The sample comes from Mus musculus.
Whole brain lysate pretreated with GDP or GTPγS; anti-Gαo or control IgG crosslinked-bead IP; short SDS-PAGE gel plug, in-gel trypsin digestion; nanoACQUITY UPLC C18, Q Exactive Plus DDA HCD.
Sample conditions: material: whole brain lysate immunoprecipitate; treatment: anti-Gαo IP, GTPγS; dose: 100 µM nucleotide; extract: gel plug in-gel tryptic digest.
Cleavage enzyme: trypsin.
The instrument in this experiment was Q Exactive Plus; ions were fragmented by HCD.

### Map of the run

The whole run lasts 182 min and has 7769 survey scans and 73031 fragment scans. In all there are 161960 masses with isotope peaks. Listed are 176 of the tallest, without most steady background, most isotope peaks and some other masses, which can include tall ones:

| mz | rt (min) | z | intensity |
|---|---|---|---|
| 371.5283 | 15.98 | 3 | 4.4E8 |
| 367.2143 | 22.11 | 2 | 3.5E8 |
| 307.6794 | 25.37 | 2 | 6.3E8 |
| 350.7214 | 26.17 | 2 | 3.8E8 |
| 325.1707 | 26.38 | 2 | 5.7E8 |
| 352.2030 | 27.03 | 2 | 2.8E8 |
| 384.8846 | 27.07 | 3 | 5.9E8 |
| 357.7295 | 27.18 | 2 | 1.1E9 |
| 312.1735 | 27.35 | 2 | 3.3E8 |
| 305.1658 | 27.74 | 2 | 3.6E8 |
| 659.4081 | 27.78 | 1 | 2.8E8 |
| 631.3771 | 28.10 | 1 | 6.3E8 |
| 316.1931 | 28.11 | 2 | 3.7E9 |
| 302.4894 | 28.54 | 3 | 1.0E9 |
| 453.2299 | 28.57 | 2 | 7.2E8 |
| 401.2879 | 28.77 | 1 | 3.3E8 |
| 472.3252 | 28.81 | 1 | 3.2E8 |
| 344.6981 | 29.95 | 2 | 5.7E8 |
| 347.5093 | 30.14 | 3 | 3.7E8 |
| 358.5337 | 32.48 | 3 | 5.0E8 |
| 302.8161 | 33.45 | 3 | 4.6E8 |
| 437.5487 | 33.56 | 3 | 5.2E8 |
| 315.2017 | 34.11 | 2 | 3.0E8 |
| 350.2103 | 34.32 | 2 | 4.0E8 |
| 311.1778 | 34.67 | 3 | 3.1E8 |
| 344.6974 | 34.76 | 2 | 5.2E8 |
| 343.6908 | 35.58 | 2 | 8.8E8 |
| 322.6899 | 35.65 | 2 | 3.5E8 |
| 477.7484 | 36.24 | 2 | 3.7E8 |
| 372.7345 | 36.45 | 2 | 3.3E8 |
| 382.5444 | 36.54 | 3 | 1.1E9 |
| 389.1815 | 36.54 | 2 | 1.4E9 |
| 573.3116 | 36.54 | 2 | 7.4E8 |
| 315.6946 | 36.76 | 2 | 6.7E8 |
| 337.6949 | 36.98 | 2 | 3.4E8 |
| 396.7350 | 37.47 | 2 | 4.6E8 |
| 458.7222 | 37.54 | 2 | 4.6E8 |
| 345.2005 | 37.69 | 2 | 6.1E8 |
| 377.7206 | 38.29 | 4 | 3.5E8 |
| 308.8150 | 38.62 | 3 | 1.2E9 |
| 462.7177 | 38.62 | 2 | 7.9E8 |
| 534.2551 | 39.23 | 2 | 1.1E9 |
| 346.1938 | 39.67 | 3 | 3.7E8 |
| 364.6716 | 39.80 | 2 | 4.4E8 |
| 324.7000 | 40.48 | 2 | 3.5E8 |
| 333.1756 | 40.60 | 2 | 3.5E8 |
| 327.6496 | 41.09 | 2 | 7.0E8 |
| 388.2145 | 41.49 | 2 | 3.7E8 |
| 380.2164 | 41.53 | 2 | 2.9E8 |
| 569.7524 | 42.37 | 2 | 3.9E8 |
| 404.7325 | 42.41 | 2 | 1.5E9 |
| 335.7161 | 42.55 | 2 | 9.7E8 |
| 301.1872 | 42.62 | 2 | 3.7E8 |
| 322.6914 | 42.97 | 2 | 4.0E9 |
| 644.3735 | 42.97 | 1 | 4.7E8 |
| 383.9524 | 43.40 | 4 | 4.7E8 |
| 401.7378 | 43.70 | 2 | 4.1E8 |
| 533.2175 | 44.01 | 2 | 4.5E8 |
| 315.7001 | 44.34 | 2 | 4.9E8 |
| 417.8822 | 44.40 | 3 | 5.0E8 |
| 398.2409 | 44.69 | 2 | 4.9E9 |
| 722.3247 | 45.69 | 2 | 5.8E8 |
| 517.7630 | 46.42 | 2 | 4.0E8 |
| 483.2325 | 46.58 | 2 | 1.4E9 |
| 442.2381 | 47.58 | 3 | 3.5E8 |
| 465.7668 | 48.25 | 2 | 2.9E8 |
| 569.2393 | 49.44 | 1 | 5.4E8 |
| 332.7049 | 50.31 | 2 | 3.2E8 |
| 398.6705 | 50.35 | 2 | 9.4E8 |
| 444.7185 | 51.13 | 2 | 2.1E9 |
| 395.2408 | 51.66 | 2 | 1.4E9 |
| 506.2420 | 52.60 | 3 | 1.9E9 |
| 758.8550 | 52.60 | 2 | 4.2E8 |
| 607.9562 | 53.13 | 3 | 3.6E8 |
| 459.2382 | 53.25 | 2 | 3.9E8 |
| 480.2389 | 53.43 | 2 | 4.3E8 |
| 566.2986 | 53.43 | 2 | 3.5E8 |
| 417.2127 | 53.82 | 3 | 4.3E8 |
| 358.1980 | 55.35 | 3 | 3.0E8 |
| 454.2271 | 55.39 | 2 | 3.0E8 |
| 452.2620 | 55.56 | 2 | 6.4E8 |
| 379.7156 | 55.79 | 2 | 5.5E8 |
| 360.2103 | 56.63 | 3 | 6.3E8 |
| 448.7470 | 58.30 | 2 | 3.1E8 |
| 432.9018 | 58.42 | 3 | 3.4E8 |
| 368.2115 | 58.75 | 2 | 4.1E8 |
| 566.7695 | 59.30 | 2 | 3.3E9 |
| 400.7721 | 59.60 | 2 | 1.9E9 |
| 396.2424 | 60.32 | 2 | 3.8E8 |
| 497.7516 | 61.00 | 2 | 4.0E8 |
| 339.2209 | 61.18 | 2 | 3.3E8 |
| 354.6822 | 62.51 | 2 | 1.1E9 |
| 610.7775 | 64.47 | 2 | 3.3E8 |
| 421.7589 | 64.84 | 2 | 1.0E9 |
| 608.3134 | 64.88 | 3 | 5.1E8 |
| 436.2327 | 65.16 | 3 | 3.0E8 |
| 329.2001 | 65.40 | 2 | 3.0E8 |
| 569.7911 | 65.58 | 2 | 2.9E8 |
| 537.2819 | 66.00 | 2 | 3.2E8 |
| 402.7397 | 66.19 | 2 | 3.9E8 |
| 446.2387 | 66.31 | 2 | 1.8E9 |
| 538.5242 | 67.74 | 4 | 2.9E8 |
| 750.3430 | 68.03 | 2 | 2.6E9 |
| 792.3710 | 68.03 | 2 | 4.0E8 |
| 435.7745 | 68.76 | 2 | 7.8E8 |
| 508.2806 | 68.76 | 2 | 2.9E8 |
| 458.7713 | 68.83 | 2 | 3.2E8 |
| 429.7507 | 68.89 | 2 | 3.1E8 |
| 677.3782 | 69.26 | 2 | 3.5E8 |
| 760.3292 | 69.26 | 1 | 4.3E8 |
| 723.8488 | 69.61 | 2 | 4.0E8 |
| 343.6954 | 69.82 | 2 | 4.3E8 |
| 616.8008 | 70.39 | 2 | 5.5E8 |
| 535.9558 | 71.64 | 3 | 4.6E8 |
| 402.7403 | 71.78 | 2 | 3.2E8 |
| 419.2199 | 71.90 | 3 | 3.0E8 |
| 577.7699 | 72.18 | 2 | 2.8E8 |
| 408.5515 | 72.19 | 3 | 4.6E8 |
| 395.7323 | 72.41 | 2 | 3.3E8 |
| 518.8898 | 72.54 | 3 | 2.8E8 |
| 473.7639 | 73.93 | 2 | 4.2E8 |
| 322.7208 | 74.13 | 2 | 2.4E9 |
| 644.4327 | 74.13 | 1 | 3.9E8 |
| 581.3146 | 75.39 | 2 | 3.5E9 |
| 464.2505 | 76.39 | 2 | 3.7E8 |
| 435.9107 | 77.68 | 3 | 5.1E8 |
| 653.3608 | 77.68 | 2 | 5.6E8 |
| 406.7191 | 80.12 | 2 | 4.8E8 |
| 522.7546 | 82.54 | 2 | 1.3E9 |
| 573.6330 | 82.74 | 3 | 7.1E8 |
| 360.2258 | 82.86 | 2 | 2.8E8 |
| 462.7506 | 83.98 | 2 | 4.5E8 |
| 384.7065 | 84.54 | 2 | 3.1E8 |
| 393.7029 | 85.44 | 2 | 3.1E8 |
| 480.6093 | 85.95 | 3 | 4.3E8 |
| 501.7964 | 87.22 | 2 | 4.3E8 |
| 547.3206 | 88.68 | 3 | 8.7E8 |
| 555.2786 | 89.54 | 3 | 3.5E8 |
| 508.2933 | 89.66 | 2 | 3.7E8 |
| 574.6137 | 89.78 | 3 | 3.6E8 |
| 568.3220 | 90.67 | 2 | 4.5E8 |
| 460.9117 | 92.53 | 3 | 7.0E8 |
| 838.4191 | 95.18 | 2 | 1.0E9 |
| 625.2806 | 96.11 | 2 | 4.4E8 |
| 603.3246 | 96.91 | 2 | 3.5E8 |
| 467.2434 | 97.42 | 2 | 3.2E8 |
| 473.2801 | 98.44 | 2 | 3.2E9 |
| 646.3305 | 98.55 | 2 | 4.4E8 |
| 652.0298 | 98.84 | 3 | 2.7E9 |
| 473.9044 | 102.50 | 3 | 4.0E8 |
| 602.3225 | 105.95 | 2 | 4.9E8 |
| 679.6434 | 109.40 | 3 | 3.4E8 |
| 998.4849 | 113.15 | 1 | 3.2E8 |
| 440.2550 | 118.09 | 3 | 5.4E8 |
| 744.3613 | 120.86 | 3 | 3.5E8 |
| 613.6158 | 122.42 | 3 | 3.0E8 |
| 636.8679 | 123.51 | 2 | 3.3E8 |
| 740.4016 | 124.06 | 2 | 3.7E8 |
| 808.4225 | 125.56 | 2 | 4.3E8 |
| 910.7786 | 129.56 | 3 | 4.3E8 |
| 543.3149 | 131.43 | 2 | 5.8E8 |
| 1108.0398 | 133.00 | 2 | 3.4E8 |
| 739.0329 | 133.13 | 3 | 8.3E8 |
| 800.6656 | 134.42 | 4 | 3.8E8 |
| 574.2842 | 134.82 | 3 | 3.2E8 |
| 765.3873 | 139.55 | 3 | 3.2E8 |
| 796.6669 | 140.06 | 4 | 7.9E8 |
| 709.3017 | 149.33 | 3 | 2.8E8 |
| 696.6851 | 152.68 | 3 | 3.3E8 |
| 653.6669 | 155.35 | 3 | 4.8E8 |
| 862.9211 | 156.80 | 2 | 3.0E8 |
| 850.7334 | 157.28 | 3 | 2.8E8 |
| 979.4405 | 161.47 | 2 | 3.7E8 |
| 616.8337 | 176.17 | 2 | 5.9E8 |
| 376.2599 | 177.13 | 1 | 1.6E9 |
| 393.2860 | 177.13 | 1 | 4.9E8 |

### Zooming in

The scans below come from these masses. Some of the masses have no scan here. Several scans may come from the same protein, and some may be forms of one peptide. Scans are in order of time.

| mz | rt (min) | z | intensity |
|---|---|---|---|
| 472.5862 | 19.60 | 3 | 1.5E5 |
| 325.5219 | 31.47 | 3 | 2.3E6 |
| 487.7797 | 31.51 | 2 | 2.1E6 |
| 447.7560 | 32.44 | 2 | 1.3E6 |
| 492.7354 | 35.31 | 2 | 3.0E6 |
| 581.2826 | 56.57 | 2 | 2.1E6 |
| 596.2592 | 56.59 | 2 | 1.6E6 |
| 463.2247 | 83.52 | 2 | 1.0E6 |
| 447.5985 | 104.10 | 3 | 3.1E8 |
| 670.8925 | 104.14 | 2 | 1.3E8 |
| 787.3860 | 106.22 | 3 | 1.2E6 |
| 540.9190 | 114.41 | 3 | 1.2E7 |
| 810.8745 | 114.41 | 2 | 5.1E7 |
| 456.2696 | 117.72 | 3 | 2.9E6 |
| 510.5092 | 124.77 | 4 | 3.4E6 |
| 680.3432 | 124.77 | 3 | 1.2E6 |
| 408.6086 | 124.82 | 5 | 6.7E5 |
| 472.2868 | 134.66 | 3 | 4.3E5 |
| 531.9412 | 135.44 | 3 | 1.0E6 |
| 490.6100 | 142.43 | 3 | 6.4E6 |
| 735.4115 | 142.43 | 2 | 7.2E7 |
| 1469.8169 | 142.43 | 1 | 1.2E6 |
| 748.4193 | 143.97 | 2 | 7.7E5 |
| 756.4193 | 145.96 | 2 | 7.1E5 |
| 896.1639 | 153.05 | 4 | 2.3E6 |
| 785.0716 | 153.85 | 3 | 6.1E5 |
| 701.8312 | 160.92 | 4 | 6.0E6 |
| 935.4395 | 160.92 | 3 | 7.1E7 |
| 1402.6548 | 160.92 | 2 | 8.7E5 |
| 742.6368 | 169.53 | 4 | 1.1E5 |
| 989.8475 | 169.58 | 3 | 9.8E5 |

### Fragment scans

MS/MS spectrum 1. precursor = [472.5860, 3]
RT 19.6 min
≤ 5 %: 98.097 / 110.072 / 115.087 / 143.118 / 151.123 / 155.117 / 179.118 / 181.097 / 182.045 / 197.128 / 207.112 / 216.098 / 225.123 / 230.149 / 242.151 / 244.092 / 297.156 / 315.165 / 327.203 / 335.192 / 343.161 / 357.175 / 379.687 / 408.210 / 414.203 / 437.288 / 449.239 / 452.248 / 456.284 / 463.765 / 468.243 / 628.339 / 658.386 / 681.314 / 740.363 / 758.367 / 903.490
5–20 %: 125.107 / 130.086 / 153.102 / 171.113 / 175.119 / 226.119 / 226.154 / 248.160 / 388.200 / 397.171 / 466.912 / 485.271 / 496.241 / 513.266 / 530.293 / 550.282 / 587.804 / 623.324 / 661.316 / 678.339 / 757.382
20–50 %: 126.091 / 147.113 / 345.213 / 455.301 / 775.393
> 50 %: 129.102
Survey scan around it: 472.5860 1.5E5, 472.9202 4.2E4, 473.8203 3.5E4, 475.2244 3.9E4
Leading candidate: (+42.01)-KADGVKPQTNSTK (confidence 90%)
Peaks accounted for: y1-H2O (129.102), y7 (775.393), y1 (147.113), y1-NH3 (130.086), y7^2 (388.200), y5 (550.282), y11^2 (587.804), y12^2 (623.324), b1 (171.113), precursor-NH3^3 (466.912), b5-NH3 (496.241), int KP (226.154), y2 (248.160), b4-NH3 (397.171), int PQ (226.119), b5 (513.266), y6 (678.339), a5 (485.271), y10^2 (530.293), y7-H2O (757.382), y6-NH3 (661.316), y8^2 (452.248), y8 (903.490), y2-H2O (230.149), y4^2 (225.123), y4 (449.239), int ADG (244.092), int ADGV (343.161), y7-NH3 (758.367), y7-NH3^2 (379.687), a1 (143.118), b3 (357.175), b2 (242.151), y3 (335.192), int TN (216.098)

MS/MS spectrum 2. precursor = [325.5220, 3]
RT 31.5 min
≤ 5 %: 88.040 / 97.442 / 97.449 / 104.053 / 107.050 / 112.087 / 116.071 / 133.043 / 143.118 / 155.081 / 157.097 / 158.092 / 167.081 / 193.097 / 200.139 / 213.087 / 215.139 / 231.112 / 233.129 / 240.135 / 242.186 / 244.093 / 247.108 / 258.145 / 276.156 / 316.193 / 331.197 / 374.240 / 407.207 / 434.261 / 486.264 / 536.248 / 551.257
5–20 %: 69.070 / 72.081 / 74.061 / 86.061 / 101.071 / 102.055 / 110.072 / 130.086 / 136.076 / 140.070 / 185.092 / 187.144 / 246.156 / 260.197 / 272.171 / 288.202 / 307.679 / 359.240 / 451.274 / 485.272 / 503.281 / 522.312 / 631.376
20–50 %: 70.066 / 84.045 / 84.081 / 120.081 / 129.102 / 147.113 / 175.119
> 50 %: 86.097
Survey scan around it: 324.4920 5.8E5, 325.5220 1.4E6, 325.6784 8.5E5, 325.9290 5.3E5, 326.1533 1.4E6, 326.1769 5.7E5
Leading candidate: ETIKENIK (confidence 98%)
Peaks accounted for: imm L/I (86.097), y1-H2O (129.102), imm K-NH3 (84.081), y1 (147.113), imm E-H2O (84.045), y1-NH3 (130.086), a1 (102.055), y4 (503.281), y5 (631.376), y2 (260.197), y5-NH3^2 (307.679), y1^2 (74.061), y4-H2O (485.272), y5^2 (316.193), b2-H2O (213.087), y3 (374.240), y2-H2O (242.186)

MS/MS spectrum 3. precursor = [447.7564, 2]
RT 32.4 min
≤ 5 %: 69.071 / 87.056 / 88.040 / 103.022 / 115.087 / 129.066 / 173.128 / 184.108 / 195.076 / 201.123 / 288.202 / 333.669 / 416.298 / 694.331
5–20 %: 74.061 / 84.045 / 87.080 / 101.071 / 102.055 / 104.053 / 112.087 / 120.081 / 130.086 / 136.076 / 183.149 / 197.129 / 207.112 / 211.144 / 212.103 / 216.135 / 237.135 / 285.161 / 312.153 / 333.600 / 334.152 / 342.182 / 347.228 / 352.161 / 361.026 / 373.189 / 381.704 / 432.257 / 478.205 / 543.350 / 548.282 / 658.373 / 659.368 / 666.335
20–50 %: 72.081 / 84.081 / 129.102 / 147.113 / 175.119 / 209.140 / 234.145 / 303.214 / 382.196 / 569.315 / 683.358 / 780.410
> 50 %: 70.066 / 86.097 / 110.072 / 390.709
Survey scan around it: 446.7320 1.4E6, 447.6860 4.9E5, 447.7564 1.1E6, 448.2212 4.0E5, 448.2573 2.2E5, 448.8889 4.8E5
Leading candidate: HVDPVISK (confidence 99%)
Peaks accounted for: imm L/I (86.097), imm P (70.066), imm H (110.072), y1-H2O (129.102), imm K-NH3 (84.081), imm V (72.081), y1 (147.113), y2 (234.145), a2 (209.140), b2 (237.135), b5 (548.282), y5 (543.350), y1-NH3 (130.086), b3 (352.161), y3 (347.228), int VDP (312.153), int PV (197.129), y6 (658.373), b3-H2O (334.152), y2-H2O (216.135), int IS-CO (173.128), int IS (201.123), imm D (88.040)

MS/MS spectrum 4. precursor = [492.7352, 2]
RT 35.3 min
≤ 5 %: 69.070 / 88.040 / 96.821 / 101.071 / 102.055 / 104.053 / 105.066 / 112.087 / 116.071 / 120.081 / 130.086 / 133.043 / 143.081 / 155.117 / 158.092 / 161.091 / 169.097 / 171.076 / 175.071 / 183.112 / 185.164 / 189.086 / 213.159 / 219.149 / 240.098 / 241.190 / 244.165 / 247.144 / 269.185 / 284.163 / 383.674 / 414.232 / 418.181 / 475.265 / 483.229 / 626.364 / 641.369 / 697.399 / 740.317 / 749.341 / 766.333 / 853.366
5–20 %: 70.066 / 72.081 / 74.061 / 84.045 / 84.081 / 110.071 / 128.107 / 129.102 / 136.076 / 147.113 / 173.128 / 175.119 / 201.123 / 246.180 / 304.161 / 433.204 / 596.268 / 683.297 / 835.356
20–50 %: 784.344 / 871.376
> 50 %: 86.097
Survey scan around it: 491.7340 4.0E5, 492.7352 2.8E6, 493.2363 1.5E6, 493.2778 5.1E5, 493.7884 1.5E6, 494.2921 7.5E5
Leading candidate: ISTSYEER (confidence 99%)
Peaks accounted for: imm L/I (86.097), y7 (871.376), y6 (784.344), y5 (683.297), a2 (173.128), y1 (175.119), b2 (201.123), y4 (596.268), y2 (304.161), imm T (74.061), y3 (433.204), imm E-H2O (84.045), imm Y (136.076), int ST-H2O (171.076), b2-H2O (183.112), imm E (102.055), int ST-CO (161.091), int ST (189.086), b3-H2O (284.163), y7-H2O (853.366), y6-H2O^2 (383.674), y1-NH3 (158.092), imm R-NH3 (112.087), y6-H2O (766.333)

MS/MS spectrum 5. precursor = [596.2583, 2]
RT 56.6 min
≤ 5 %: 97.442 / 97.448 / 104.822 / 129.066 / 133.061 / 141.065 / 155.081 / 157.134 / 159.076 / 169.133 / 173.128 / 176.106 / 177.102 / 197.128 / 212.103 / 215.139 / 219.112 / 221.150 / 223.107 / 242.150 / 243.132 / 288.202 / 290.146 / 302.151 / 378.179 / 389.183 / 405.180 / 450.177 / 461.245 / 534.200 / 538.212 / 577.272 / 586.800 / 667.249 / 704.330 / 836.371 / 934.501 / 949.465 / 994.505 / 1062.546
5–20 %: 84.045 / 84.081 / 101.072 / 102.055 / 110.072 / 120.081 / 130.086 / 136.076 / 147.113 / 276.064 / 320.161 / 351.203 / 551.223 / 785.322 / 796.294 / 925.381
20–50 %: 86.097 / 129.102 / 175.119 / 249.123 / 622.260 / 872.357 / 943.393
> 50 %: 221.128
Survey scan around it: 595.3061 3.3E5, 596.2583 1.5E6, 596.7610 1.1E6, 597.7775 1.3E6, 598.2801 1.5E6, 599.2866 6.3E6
Leading candidate: TFASYATC(+57.02)DR (confidence 99%)
Peaks accounted for: a2 (221.128), y8 (943.393), b2 (249.123), y7 (872.357), y1 (175.119), y5 (622.260), imm F (120.081), imm Y (136.076), y6 (785.322), y4 (551.223), b3 (320.161), y8-H2O (925.381), int C(+57.02)D (276.064), b4-H2O (389.183), int AS (159.076), b3-H2O (302.151), y2 (290.146), int FA (219.112), y4-NH3 (534.200), int AS-H2O (141.065), y3 (450.177)

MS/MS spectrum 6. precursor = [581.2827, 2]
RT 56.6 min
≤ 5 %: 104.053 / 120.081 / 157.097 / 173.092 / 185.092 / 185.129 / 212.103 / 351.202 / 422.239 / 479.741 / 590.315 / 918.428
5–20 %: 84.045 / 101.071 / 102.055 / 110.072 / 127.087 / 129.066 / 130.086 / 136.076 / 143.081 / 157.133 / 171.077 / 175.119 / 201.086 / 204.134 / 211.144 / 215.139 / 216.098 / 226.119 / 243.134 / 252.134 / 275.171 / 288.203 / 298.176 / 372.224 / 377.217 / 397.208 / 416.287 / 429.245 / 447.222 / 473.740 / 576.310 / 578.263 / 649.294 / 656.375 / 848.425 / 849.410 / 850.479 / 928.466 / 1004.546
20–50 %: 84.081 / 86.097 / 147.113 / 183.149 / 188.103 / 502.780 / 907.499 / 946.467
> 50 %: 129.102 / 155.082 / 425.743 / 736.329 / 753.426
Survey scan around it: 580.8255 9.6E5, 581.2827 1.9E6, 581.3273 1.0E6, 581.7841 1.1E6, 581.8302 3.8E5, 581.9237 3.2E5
Leading candidate: NTPISAMGDAGK (confidence 99%)
Peaks accounted for: y8 (736.329), y1-H2O (129.102), imm L/I (86.097), y10 (946.467), a2 (188.103), imm K-NH3 (84.081), y1 (147.113), b2 (216.098), y3 (275.171), y9 (849.410), y2 (204.134), y7 (649.294), y6 (578.263), y10^2 (473.740), y5 (447.222), y1-NH3 (130.086), int PIS (298.176), y10-H2O (928.466), imm M (104.053)

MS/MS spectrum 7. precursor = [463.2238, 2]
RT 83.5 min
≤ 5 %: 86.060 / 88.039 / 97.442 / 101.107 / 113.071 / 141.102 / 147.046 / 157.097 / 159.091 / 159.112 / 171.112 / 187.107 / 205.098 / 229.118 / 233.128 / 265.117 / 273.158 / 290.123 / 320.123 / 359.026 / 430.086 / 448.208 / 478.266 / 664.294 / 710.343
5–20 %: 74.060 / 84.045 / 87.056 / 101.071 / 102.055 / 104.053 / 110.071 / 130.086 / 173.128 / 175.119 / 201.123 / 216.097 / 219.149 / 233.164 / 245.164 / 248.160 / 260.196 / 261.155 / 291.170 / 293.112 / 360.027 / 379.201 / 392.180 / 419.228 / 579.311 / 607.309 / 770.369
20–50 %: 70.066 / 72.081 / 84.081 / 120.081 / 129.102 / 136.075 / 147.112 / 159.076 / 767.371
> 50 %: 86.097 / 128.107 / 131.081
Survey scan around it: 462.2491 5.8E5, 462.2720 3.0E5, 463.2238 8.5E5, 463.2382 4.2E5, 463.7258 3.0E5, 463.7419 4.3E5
Leading candidate: SAGMDGFLK (confidence 99%)
Peaks accounted for: imm L/I (86.097), a2 (131.081), imm F (120.081), y1-H2O (129.102), b2 (159.076), imm K-NH3 (84.081), y7 (767.371), y1 (147.112), imm M (104.053), y1-NH3 (130.086), y5 (579.311), y2 (260.196), b3 (216.097), int GF (205.098), imm D (88.039), int DGF (320.123), imm K (101.107)

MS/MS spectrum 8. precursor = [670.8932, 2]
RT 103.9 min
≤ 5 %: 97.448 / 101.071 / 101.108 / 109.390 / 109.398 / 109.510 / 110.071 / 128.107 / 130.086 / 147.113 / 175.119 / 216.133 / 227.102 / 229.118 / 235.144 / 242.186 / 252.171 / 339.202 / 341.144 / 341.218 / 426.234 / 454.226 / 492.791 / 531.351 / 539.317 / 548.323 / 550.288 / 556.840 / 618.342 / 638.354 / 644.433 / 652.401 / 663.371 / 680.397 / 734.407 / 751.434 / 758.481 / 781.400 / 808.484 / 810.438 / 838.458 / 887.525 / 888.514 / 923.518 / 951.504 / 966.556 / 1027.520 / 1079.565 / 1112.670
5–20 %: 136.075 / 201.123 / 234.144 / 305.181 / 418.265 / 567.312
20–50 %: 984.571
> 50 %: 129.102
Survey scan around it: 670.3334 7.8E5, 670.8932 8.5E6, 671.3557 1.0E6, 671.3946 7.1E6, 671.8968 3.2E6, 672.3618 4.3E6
Leading candidate: DLKPENLLLASK (confidence 99%)
Peaks accounted for: y1-H2O (129.102), y9 (984.571), a2 (201.123), y2 (234.144), int PENLL (567.312), y4 (418.265), y3 (305.181), int PENLLL (680.397), int PENL (454.226), y1 (147.113), int PEN (341.144), y5 (531.351), y7 (758.481), y8 (887.525), y1-NH3 (130.086), b3-H2O (339.202), y10^2 (556.840), b8 (923.518), y2-H2O (216.133), b7 (810.438), y9-H2O (966.556), y9^2 (492.791), y10 (1112.670), b2 (229.118), imm K (101.108), y6 (644.433), y10-NH3^2 (548.323), int NLL (341.218)

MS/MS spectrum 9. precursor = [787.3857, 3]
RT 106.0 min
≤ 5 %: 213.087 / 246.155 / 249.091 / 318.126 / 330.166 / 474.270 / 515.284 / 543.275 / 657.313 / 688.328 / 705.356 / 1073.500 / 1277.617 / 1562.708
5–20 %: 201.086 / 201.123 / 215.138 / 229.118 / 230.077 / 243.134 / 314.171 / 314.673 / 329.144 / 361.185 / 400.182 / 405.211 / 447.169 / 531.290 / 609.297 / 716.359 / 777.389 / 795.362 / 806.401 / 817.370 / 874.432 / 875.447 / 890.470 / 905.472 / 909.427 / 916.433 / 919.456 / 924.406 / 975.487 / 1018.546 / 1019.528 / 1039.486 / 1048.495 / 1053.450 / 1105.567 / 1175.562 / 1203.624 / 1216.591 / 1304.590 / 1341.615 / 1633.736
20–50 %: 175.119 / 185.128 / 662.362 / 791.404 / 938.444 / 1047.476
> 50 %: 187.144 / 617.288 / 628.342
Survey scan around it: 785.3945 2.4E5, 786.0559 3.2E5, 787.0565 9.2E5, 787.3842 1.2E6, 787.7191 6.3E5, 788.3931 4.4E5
Leading candidate: TLDNVAIAEEEKMEAVPDTER (confidence 90%)
Peaks accounted for: a2 (187.144), y5 (617.288), y1 (175.119), y9 (1047.476), y8 (916.433), b2 (215.138), y3 (405.211), int DNVA (400.182), y16^2 (909.427), b10-NH3 (1039.486), y6 (716.359), int DNV (329.144), y10 (1175.562), y14^2 (817.370), y14 (1633.736), int IAE (314.171), b3 (330.166), y19^2 (1073.500), b5 (543.275), y13 (1562.708), a5 (515.284)

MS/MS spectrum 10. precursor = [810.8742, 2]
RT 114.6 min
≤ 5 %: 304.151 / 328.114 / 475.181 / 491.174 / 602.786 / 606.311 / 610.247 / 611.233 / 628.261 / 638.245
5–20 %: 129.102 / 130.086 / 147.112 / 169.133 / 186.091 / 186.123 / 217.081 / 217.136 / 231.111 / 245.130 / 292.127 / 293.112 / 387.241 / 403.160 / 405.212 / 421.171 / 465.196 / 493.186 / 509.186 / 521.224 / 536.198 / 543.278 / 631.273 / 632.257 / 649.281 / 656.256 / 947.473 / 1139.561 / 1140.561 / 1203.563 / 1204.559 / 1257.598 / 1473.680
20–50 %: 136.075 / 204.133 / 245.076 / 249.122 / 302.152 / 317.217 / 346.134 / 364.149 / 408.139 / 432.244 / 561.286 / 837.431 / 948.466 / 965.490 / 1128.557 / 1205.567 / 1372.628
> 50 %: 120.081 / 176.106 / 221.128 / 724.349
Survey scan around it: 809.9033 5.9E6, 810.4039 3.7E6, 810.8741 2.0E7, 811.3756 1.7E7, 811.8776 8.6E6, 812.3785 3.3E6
Leading candidate: FTDEYQLYEDIGK (confidence 99%)
Peaks accounted for: imm F (120.081), y6 (724.349), a2 (221.128), y7 (837.431), y2 (204.133), y9 (1128.557), y4 (432.244), y5 (561.286), int DE (245.076), y3 (317.217), b2 (249.122), b3 (364.149), int DEY (408.139), y8-NH3 (948.466), y8 (965.490), y11 (1372.628), imm Y (136.075), int TD (217.081), b2-H2O (231.111), int YQ (292.127), int LYED (521.224), b4 (493.186), y1-H2O (129.102), y10 (1257.598), int YQL (405.212), y8-H2O (947.473), a4 (465.196), y1 (147.112), int EYQ-H2O (403.160), int EY (293.112), y2-H2O (186.123), int DEYQ (536.198), y5-H2O (543.278), int EYQ (421.171), b5 (656.256), int TDEY (509.186), y12 (1473.680), y1-NH3 (130.086), b4-H2O (475.181), a5 (628.261), b5-H2O (638.245)

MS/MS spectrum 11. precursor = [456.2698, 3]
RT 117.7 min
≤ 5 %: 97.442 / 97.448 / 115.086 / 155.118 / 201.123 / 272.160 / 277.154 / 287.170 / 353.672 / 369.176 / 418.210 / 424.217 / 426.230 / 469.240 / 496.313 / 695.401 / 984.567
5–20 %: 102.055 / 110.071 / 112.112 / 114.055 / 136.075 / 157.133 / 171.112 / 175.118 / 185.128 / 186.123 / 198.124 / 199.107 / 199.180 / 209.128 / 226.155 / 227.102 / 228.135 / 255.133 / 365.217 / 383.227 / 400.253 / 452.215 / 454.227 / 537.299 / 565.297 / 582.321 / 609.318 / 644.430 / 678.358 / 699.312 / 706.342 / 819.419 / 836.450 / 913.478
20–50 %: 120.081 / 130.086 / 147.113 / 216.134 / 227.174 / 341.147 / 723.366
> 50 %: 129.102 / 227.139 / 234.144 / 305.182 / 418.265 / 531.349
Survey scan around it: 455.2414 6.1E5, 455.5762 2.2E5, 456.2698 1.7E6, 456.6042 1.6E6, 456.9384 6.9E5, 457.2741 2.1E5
Compared with scan 8, this peptide measures about 26.02 Da heavier. Recurring here: that scan's y1, y2, y3, y4, y5, y6 and y9. Moved by the same mass: that scan's b2 to 255.133, b7 to 836.450.
Leading candidate: (+26.02)-DLKPENLLLASK (confidence 80%); or another sequence or form (confidence 20%)
Peaks accounted for: y4 (418.265), y2 (234.144), y1-H2O (129.102), y3 (305.182), a2 (227.139), y5 (531.349), y1 (147.113), b6 (723.366), int PEN (341.147), y1-NH3 (130.086), int LL (227.174), y2-H2O (216.134), b6-NH3 (706.342), int LL-CO (199.180), b2 (255.133), b7 (836.450), int PENL (454.227), int NL (228.135), int LA (185.128), y6 (644.430), b3 (383.227), b3-H2O (365.217), b5 (609.318), int PE (227.102), b7-NH3 (819.419), int PE-CO (199.107), int KP (226.155), int LA-CO (157.133), a1 (114.055), y4-H2O (400.253), imm E (102.055), int LAS (272.160), y4-NH3^2 (201.123), b6-NH3^2 (353.672), int KPEN (469.240), y9 (984.567), y3-H2O (287.170)

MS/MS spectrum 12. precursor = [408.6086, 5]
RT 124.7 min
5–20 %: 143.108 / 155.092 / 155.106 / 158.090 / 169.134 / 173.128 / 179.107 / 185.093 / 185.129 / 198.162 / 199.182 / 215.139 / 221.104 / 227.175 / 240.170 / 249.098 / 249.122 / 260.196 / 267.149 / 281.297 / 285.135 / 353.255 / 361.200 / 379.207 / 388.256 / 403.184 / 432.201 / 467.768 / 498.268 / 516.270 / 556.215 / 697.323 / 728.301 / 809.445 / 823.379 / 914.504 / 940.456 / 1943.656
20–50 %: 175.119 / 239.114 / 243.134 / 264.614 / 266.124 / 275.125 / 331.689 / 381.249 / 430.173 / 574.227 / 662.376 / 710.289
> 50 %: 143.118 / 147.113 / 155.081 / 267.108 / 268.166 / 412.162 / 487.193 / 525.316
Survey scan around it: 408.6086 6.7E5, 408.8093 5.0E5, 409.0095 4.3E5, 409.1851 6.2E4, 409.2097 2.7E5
Leading candidate: HEYGSPGILEFFHHQLK (confidence 99%)
Peaks accounted for: b2 (267.108), int PG (155.081), b4 (487.193), y4 (525.316), int PGI (268.166), b3-H2O (412.162), y1 (147.113), b5 (574.227), b7-H2O (710.289), a2 (239.114), int HQ (266.124), int LE (243.134), y5 (662.376), b3 (430.173), y5^2 (331.689), int HH (275.125), int PGIL (381.249), int LE-CO (215.139), y3 (388.256), b2-H2O (249.098), y2 (260.196), b5-H2O (556.215), int FFH (432.201), b7 (728.301), int IL (227.175), int IL-CO (199.182), int HHQL (516.270), y6 (809.445), int HHQ (403.184), b8-H2O (823.379), int FH (285.135), int SP (185.093), int HQL (379.207)

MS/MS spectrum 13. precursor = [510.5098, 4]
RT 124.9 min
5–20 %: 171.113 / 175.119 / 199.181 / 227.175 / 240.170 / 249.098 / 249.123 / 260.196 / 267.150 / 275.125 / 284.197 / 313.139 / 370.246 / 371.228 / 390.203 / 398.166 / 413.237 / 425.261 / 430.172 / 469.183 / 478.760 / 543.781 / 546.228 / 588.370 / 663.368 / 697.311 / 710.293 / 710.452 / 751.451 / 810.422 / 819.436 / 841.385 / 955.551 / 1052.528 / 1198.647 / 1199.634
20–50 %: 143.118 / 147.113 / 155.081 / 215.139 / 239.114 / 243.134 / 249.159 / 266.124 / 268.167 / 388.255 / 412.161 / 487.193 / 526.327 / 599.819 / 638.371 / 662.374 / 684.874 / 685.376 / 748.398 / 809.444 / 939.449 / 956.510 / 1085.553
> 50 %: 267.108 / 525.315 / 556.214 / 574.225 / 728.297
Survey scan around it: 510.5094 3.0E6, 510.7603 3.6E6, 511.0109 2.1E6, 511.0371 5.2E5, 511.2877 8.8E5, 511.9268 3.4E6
The same neutral mass as scan 12, in a different charge state and at about the same time. Recurring here: that scan's b5, b7, y1, y2, y3, y4, y5 and y6.
Leading candidate: HEYGSPGILEFFHHQLK (confidence 99%)
Peaks accounted for: b2 (267.108), b5-H2O (556.214), b5 (574.225), b7 (728.297), y4 (525.315), y5 (662.374), int PG (155.081), int LE (243.134), y7 (956.510), b4 (487.193), y3 (388.255), y1 (147.113), y6 (809.444), a2 (239.114), b3-H2O (412.161), int PGI (268.167), int LE-CO (215.139), int GI-CO (143.118), y9^2 (599.819), int HQ (266.124), y11^2 isotope (685.376), y8 (1085.553), y11^2 (684.874), y2 (260.196), y3-NH3 (371.228), b7-H2O (710.293), y7^2 (478.760), b3 (430.172), b2-H2O (249.098), y9 (1198.647), int GI (171.113), int GIL (284.197), int IL (227.175), y3-H2O (370.246), int IL-CO (199.181), a5 (546.228), int LEF (390.203), int GILE (413.237), b8 (841.385), int HH (275.125), b4-H2O (469.183)

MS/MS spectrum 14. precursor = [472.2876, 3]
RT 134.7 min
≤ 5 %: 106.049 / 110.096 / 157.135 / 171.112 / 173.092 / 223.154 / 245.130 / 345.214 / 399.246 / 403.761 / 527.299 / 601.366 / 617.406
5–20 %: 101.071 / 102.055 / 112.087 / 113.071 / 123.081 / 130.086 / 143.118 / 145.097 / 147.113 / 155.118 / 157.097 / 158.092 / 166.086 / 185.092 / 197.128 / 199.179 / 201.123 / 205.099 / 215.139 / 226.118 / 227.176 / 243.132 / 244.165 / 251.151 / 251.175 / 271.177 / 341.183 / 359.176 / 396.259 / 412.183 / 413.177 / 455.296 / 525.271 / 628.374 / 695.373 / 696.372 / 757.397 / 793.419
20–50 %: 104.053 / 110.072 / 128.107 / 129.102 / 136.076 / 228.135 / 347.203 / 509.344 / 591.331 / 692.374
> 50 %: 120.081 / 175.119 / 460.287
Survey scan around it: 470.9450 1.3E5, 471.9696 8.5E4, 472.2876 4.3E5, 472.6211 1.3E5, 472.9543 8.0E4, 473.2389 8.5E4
Leading candidate: (+26.02)-LKGAILTTMLATR (confidence 85%); or another sequence or form (confidence 15%)
Peaks accounted for: y4 (460.287), y1 (175.119), imm M (104.053), y3 (347.203), y5 (591.331), y6 (692.374), b5 (509.344), b4 (396.259), y1-NH3 (158.092), y7 (793.419), b2-NH3 (251.175), imm R-NH3 (112.087), b8-H2O^2 (403.761)

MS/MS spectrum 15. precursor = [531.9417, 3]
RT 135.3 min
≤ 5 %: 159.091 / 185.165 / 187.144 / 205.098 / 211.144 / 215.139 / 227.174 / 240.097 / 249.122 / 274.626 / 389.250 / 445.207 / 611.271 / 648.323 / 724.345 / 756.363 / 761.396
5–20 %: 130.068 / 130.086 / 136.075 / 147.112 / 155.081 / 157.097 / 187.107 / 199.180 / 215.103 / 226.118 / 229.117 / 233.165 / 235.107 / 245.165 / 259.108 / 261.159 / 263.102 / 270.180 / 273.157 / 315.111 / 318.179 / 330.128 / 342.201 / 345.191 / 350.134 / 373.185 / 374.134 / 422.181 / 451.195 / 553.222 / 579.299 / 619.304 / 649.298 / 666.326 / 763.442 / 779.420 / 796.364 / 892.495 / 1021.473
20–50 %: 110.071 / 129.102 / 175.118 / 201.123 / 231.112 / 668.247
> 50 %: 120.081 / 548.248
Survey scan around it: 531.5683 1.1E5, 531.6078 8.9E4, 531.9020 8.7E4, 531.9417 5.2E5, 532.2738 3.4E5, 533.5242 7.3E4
Leading candidate: GVLFGVPGAFTPGC(+57.02)SK (confidence 99%)
Peaks accounted for: imm F (120.081), y5 (548.248), a2 (129.102), y6 (649.298), int PGA (226.118), y4 (451.195), b3 (270.180), b2 (157.097), y1 (147.112), y10 (1021.473), int PGC(+57.02) (315.111), int LFG (318.179), y7 (796.364), y1-NH3 (130.086), int PGAF (373.185), y5^2 (274.626)

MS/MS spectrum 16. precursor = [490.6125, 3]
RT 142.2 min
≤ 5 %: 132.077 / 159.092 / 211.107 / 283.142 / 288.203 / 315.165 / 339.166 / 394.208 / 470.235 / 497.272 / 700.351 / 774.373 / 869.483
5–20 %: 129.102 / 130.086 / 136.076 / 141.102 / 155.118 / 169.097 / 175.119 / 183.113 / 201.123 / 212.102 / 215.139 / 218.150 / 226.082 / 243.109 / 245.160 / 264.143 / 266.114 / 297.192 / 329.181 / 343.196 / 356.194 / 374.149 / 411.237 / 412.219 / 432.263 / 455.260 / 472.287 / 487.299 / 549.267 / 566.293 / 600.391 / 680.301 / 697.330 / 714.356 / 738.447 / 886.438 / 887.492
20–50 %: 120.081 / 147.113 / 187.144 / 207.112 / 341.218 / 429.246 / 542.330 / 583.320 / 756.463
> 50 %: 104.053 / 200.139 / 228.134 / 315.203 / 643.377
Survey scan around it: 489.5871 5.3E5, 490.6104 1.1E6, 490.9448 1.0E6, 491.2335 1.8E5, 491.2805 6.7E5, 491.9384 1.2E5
Leading candidate: NLINQMLTINPAK (confidence 90%)
Peaks accounted for: y3 (315.203), y6 (643.377), a2 (200.139), b2 (228.134), imm M (104.053), y7 (756.463), y4 (429.246), b3 (341.218), b5 (583.320), y1 (147.113), int LT-CO (187.144), y5 (542.330), y4-NH3 (412.219), int NQ (243.109), y1-H2O (129.102), int INQ (356.194), b5-NH3 (566.293), int LT (215.139), b6 (714.356), int NP (212.102), b4 (455.260), y2 (218.150), int PA-CO (141.102), int TIN (329.181), y1-NH3 (130.086), y7-H2O (738.447), int NQM (374.149), y2-NH3 (201.123), y3-H2O (297.192), b6-NH3 (697.330), int PA (169.097), y4-H2O (411.237), y8-H2O (869.483), int NPA (283.142), b2-NH3 (211.107)

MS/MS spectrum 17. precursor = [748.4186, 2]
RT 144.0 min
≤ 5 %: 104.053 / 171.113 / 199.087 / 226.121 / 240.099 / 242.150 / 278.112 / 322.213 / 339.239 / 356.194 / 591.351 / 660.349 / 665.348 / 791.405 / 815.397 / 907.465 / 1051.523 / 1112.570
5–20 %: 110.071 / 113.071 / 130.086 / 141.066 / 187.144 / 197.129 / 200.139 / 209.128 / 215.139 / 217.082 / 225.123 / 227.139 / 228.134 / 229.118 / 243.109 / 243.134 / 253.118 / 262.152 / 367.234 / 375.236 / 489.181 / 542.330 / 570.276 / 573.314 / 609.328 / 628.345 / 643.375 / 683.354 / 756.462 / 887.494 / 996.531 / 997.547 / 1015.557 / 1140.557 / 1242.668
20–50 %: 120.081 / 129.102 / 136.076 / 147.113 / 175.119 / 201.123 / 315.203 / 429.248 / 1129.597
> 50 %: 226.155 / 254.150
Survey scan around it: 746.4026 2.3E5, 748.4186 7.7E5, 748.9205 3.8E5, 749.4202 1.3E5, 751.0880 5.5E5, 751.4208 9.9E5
Compared with scan 16, the neutral mass is about 26.01 Da heavier. Shared peaks include scan 16's y1, y3, y4, y5, y6 and y7. Shifted by that mass: scan 16's b3 to 367.234, b5 to 609.328.
Leading candidate: (+26.02)-NLINQMLTINPAK (confidence 90%)
Peaks accounted for: a2 (226.155), b2 (254.150), y10 (1129.597), y1-H2O (129.102), y2-NH3 (201.123), y4 (429.248), y3 (315.203), y1 (147.113), y7 (756.462), y6 (643.375), y8 (887.494), y9-H2O (997.547), b3 (367.234), int LT-H2O (197.129), int LT-CO (187.144), y1-NH3 (130.086), int NQ (243.109), int IN (228.134), b5 (609.328), y5 (542.330), int LT (215.139), y9 (1015.557), a1 (113.071), y2-H2O (200.139), b1 (141.066), int INQ (356.194), y10-NH3 (1112.570), imm M (104.053), a3 (339.239)

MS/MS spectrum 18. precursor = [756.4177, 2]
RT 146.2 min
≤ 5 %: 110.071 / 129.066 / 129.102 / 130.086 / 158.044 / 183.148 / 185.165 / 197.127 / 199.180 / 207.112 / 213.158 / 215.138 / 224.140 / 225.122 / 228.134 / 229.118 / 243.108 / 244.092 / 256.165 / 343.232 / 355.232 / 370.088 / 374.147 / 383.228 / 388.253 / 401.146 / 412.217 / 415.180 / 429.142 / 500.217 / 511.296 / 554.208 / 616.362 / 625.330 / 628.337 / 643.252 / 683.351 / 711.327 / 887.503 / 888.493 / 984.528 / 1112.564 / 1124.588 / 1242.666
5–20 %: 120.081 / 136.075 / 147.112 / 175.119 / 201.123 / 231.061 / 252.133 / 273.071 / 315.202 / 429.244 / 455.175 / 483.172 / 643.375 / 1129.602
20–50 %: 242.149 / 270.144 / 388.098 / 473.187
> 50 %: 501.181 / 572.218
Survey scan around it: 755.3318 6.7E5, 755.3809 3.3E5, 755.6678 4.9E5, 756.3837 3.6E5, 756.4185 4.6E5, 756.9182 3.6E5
Relative to scan 16, this peptide measures about 42.01 Da heavier. Shared peaks include that scan's y1, y3, y4 and y6. Moved by the same mass: that scan's b2 to 270.144, b3 to 383.228, b5 to 625.330.
Leading candidate: (+42.01)-NLINQMLTINPAK (confidence 85%); or another sequence or form (confidence 15%)
Peaks accounted for: a2 (242.149), b2 (270.144), y10 (1129.602), b2-H2O (252.133), y3 (315.202), y4 (429.244), y2-NH3 (201.123), y1 (147.112), y6 (643.375), y1-H2O (129.102), y8 (887.503), a1 (129.066), y4-NH3 (412.217), b3 (383.228), int NQM (374.147), y1-NH3 (130.086), a3 (355.232), y10-NH3 (1112.564), b5 (625.330)

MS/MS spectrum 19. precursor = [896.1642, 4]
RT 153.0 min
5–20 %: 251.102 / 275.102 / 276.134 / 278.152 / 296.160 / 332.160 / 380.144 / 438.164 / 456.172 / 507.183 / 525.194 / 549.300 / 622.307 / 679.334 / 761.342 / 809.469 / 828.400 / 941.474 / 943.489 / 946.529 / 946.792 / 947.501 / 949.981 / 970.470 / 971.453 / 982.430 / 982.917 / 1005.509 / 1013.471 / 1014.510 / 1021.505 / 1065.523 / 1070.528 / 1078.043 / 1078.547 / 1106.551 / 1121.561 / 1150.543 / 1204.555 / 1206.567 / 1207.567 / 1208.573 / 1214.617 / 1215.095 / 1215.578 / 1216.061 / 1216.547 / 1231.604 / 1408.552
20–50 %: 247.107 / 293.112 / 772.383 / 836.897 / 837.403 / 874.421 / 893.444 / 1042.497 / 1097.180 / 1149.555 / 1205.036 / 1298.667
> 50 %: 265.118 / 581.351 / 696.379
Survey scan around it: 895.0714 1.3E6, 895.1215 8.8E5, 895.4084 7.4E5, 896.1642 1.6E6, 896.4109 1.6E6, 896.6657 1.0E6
Leading candidate: EYYSEADASHC(+57.02)IQQ(+0.98)ILEAVLHC(+57.02)HQMGVVHR (confidence 80%); or EYYSEADASHC(+57.02)IQ(+0.98)QILEAVLHC(+57.02)HQMGVVHR (confidence 5%); or another sequence or form (confidence 15%)
Peaks accounted for, assuming the first: a2 (265.118), y15^2 (893.444), b2 (293.112), y14^2 isotope (837.403), y13^2 (772.383), y14^2 (836.897), y28^3 (1097.180), y16^2 (949.981), y17^2 (1014.510), int YSE (380.144), y18^2 (1078.547), b2-H2O (275.102), y20^2 (1215.095), b3-H2O (438.164), y20-NH3^2 (1206.567), y16-NH3^2 (941.474), b4-H2O (525.194), b3 (456.172), b12-H2O (1408.552), y17-H2O^2 (1005.509), y14-NH3^2 (828.400)

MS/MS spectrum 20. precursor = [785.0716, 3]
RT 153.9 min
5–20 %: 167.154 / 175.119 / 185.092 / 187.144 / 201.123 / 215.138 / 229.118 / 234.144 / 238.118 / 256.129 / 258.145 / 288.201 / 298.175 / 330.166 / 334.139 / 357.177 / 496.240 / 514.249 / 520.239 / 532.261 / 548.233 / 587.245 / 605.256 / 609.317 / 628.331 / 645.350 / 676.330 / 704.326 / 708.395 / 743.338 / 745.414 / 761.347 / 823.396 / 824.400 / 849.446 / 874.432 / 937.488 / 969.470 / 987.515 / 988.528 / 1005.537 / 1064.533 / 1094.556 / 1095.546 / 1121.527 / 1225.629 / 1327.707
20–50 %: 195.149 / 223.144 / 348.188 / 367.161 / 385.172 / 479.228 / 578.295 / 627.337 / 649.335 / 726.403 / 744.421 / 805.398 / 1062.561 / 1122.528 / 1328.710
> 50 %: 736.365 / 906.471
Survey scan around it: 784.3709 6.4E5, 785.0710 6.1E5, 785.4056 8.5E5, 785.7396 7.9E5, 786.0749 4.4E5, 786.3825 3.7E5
Leading candidate: TTLTDLVPGTEYGVGISAVMNSK (confidence 99%)
Peaks accounted for: y9 (906.471), y7 (736.365), y4 (479.228), int PGTE (385.172), y11 (1062.561), y3 (348.188), b7 (744.421), y6 (649.335), b7-H2O (726.403), y5 (578.295), b6-H2O (627.337), y16^2 (805.398), y2 (234.144), int PGTEYG (605.256), y8 (849.446), b6 (645.350), y12 (1225.629), int LTD (330.166), b2-H2O (185.092), b5 (532.261), int GIS (258.145), b5-H2O (514.249), int PGT-H2O (238.118), b3-H2O (298.175), int PGTEY (548.233), int TL (215.138), int IS (201.123), int PGT (256.129), y10 (1005.537), int DL (229.118), int TL-CO (187.144)

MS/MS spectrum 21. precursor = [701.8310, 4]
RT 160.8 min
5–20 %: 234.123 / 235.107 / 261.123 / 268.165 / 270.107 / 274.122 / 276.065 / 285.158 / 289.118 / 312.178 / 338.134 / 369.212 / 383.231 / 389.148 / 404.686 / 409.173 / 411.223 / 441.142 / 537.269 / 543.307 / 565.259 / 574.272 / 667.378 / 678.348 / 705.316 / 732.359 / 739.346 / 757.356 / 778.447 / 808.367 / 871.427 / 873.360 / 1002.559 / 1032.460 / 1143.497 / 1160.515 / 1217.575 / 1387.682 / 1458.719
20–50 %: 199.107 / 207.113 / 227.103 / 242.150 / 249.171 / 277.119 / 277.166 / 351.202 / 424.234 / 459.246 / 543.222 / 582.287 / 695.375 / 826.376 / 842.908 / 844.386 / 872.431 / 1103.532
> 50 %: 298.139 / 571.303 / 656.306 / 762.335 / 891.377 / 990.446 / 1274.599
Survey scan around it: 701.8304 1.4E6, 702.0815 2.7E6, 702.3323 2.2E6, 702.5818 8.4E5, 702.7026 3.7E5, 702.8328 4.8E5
Leading candidate: IC(+57.02)DPGLTSFEPEALGNLVEGMDFHR (confidence 99%)
Peaks accounted for: y7 (891.377), y6 (762.335), y8 (990.446), int PEA (298.139), y11 (1274.599), b6 (656.306), y15^2 (842.908), y3 (459.246), b5 (543.222), int EP (227.103), b8-H2O (826.376), int PEALGN (582.287), int SF-CO (207.113), int ALG (242.150), b8 (844.386), y9 (1103.532), int FE (277.119), int EP-CO (199.107), b7 (757.356), y4 (574.272), b3 (389.148), int PGL (268.165), y12 (1387.682), int SF (235.107), int PEAL (411.223), int PGLT (369.212), y7-H2O (873.360), b2 (274.122), b7-H2O (739.346), y5 (705.316), int LGN (285.158), y13 (1458.719), y2 (312.178), int C(+57.02)D (276.065), int DPG (270.107)

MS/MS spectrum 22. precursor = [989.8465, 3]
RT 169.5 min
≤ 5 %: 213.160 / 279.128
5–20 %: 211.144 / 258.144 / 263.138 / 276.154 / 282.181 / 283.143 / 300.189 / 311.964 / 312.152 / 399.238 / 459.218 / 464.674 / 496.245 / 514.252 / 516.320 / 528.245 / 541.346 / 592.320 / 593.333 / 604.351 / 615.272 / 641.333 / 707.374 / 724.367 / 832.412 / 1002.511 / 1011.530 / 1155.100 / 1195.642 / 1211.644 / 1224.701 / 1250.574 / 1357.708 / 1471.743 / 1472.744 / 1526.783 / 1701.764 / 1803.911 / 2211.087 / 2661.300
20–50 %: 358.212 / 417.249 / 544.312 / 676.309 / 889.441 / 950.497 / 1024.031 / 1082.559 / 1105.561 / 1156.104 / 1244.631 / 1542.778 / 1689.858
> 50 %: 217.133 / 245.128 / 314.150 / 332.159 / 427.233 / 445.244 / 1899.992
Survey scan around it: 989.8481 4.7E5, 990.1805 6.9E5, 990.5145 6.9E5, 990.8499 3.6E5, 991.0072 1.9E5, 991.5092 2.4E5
Leading candidate: DVPFSIVYFPLFANLNQLGRPSSEEK (confidence 99%)
Peaks accounted for: int PFS (332.159), int PFS-H2O (314.150), y17 (1899.992), int PFSI (445.244), y14 (1542.778), y17^2 (950.497), int PFSIV (544.312), y11 (1244.631), y19^2 (1105.561), int FPL (358.212), y18^2 (1024.031), y6 (676.309), y15 (1689.858), y8 (889.441), y21^2 (1211.644), y2 (276.154), b6-H2O (641.333), int SIV (300.189), y13 isotope (1472.744), y13 (1471.743), int PFSIVY (707.374), y9 (1002.511), y20^2 (1155.100), y12 (1357.708), b3 (312.152), b5-H2O (528.245), y7 (832.412), int SIV-H2O (282.181), b4 (459.218), y2-H2O (258.144)

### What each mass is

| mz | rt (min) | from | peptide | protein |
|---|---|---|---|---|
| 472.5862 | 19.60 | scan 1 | (+42.01)-KADGVKPQTNSTK | Camk2b |
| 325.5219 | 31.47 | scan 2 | ETIKENIK | Wdr7 |
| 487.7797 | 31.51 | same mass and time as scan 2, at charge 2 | ETIKENIK | Wdr7 |
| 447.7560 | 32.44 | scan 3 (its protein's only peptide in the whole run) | HVDPVISK | Map7 (rests on one peptide) |
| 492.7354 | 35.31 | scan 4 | ISTSYEER | Wdr7 |
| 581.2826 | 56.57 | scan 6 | NTPISAMGDAGK | Map7d2 |
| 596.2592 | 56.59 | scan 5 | TFASYATC(+57.02)DR | Sarm1 |
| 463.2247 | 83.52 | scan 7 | SAGMDGFLK | Map7d2 |
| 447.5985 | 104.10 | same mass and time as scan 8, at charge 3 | DLKPENLLLASK | Camk2b (or a close relative) |
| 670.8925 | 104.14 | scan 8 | DLKPENLLLASK | Camk2b (or a close relative) |
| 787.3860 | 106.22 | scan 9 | TLDNVAIAEEEKMEAVPDTER | Ube2o |
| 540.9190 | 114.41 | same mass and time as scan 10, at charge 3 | FTDEYQLYEDIGK | Camk2b |
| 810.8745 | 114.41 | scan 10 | FTDEYQLYEDIGK | Camk2b |
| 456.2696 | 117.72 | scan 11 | (+26.02)-DLKPENLLLASK (uncertain) | Camk2b (or a close relative), if the peptide is right |
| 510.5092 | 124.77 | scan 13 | HEYGSPGILEFFHHQLK | Cyfip2 (or a close relative) |
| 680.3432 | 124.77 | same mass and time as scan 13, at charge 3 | HEYGSPGILEFFHHQLK | Cyfip2 (or a close relative) |
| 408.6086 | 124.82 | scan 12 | HEYGSPGILEFFHHQLK | Cyfip2 (or a close relative) |
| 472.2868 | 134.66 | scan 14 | (+26.02)-LKGAILTTMLATR | Camk2b (or a close relative) |
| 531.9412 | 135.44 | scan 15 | GVLFGVPGAFTPGC(+57.02)SK | Prdx5 |
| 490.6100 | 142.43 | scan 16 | NLINQMLTINPAK | Camk2b (or a close relative) |
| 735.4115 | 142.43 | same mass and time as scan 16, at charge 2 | NLINQMLTINPAK | Camk2b (or a close relative) |
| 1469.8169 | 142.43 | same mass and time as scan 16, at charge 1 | NLINQMLTINPAK | Camk2b (or a close relative) |
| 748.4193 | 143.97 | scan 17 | (+26.02)-NLINQMLTINPAK | Camk2b (or a close relative) |
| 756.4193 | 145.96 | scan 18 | (+42.01)-NLINQMLTINPAK | Camk2b (or a close relative) |
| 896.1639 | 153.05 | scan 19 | EYYSEADASHC(+57.02)IQQ(+0.98)ILEAVLHC(+57.02)HQMGVVHR (site uncertain) | Camk2b (or a close relative) |
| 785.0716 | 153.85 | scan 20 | TTLTDLVPGTEYGVGISAVMNSK | Tnr |
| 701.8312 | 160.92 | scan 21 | IC(+57.02)DPGLTSFEPEALGNLVEGMDFHR | Camk2b |
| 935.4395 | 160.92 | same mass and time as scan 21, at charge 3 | IC(+57.02)DPGLTSFEPEALGNLVEGMDFHR | Camk2b |
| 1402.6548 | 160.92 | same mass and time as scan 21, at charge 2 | IC(+57.02)DPGLTSFEPEALGNLVEGMDFHR | Camk2b |
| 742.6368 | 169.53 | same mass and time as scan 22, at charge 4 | DVPFSIVYFPLFANLNQLGRPSSEEK | Slc25a22 |
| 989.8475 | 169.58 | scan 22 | DVPFSIVYFPLFANLNQLGRPSSEEK | Slc25a22 |

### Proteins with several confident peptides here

- Scans 1, 8, 10, 14, 16, 17, 18, 19 and 21: 7 peptides of Calcium/calmodulin-dependent protein kinase type II subunit beta (Camk2b, P28652). These scans cover residues 10-22, 106-147, 247-259, 300-312, 348-360 and 436-460 of its 542 residues. 4 of the peptides could also come from a close relative. Scan 11 may belong here too.
- Scans 2 and 4: 2 peptides of WD repeat-containing protein 7 (Wdr7, Q920I9). These scans cover residues 748-755 and 1112-1119 of its 1489 residues.
- Scans 6 and 7: 2 peptides of MAP7 domain-containing protein 2 (Map7d2, A2AG50). These scans cover residues 64-72 and 274-285 of its 781 residues.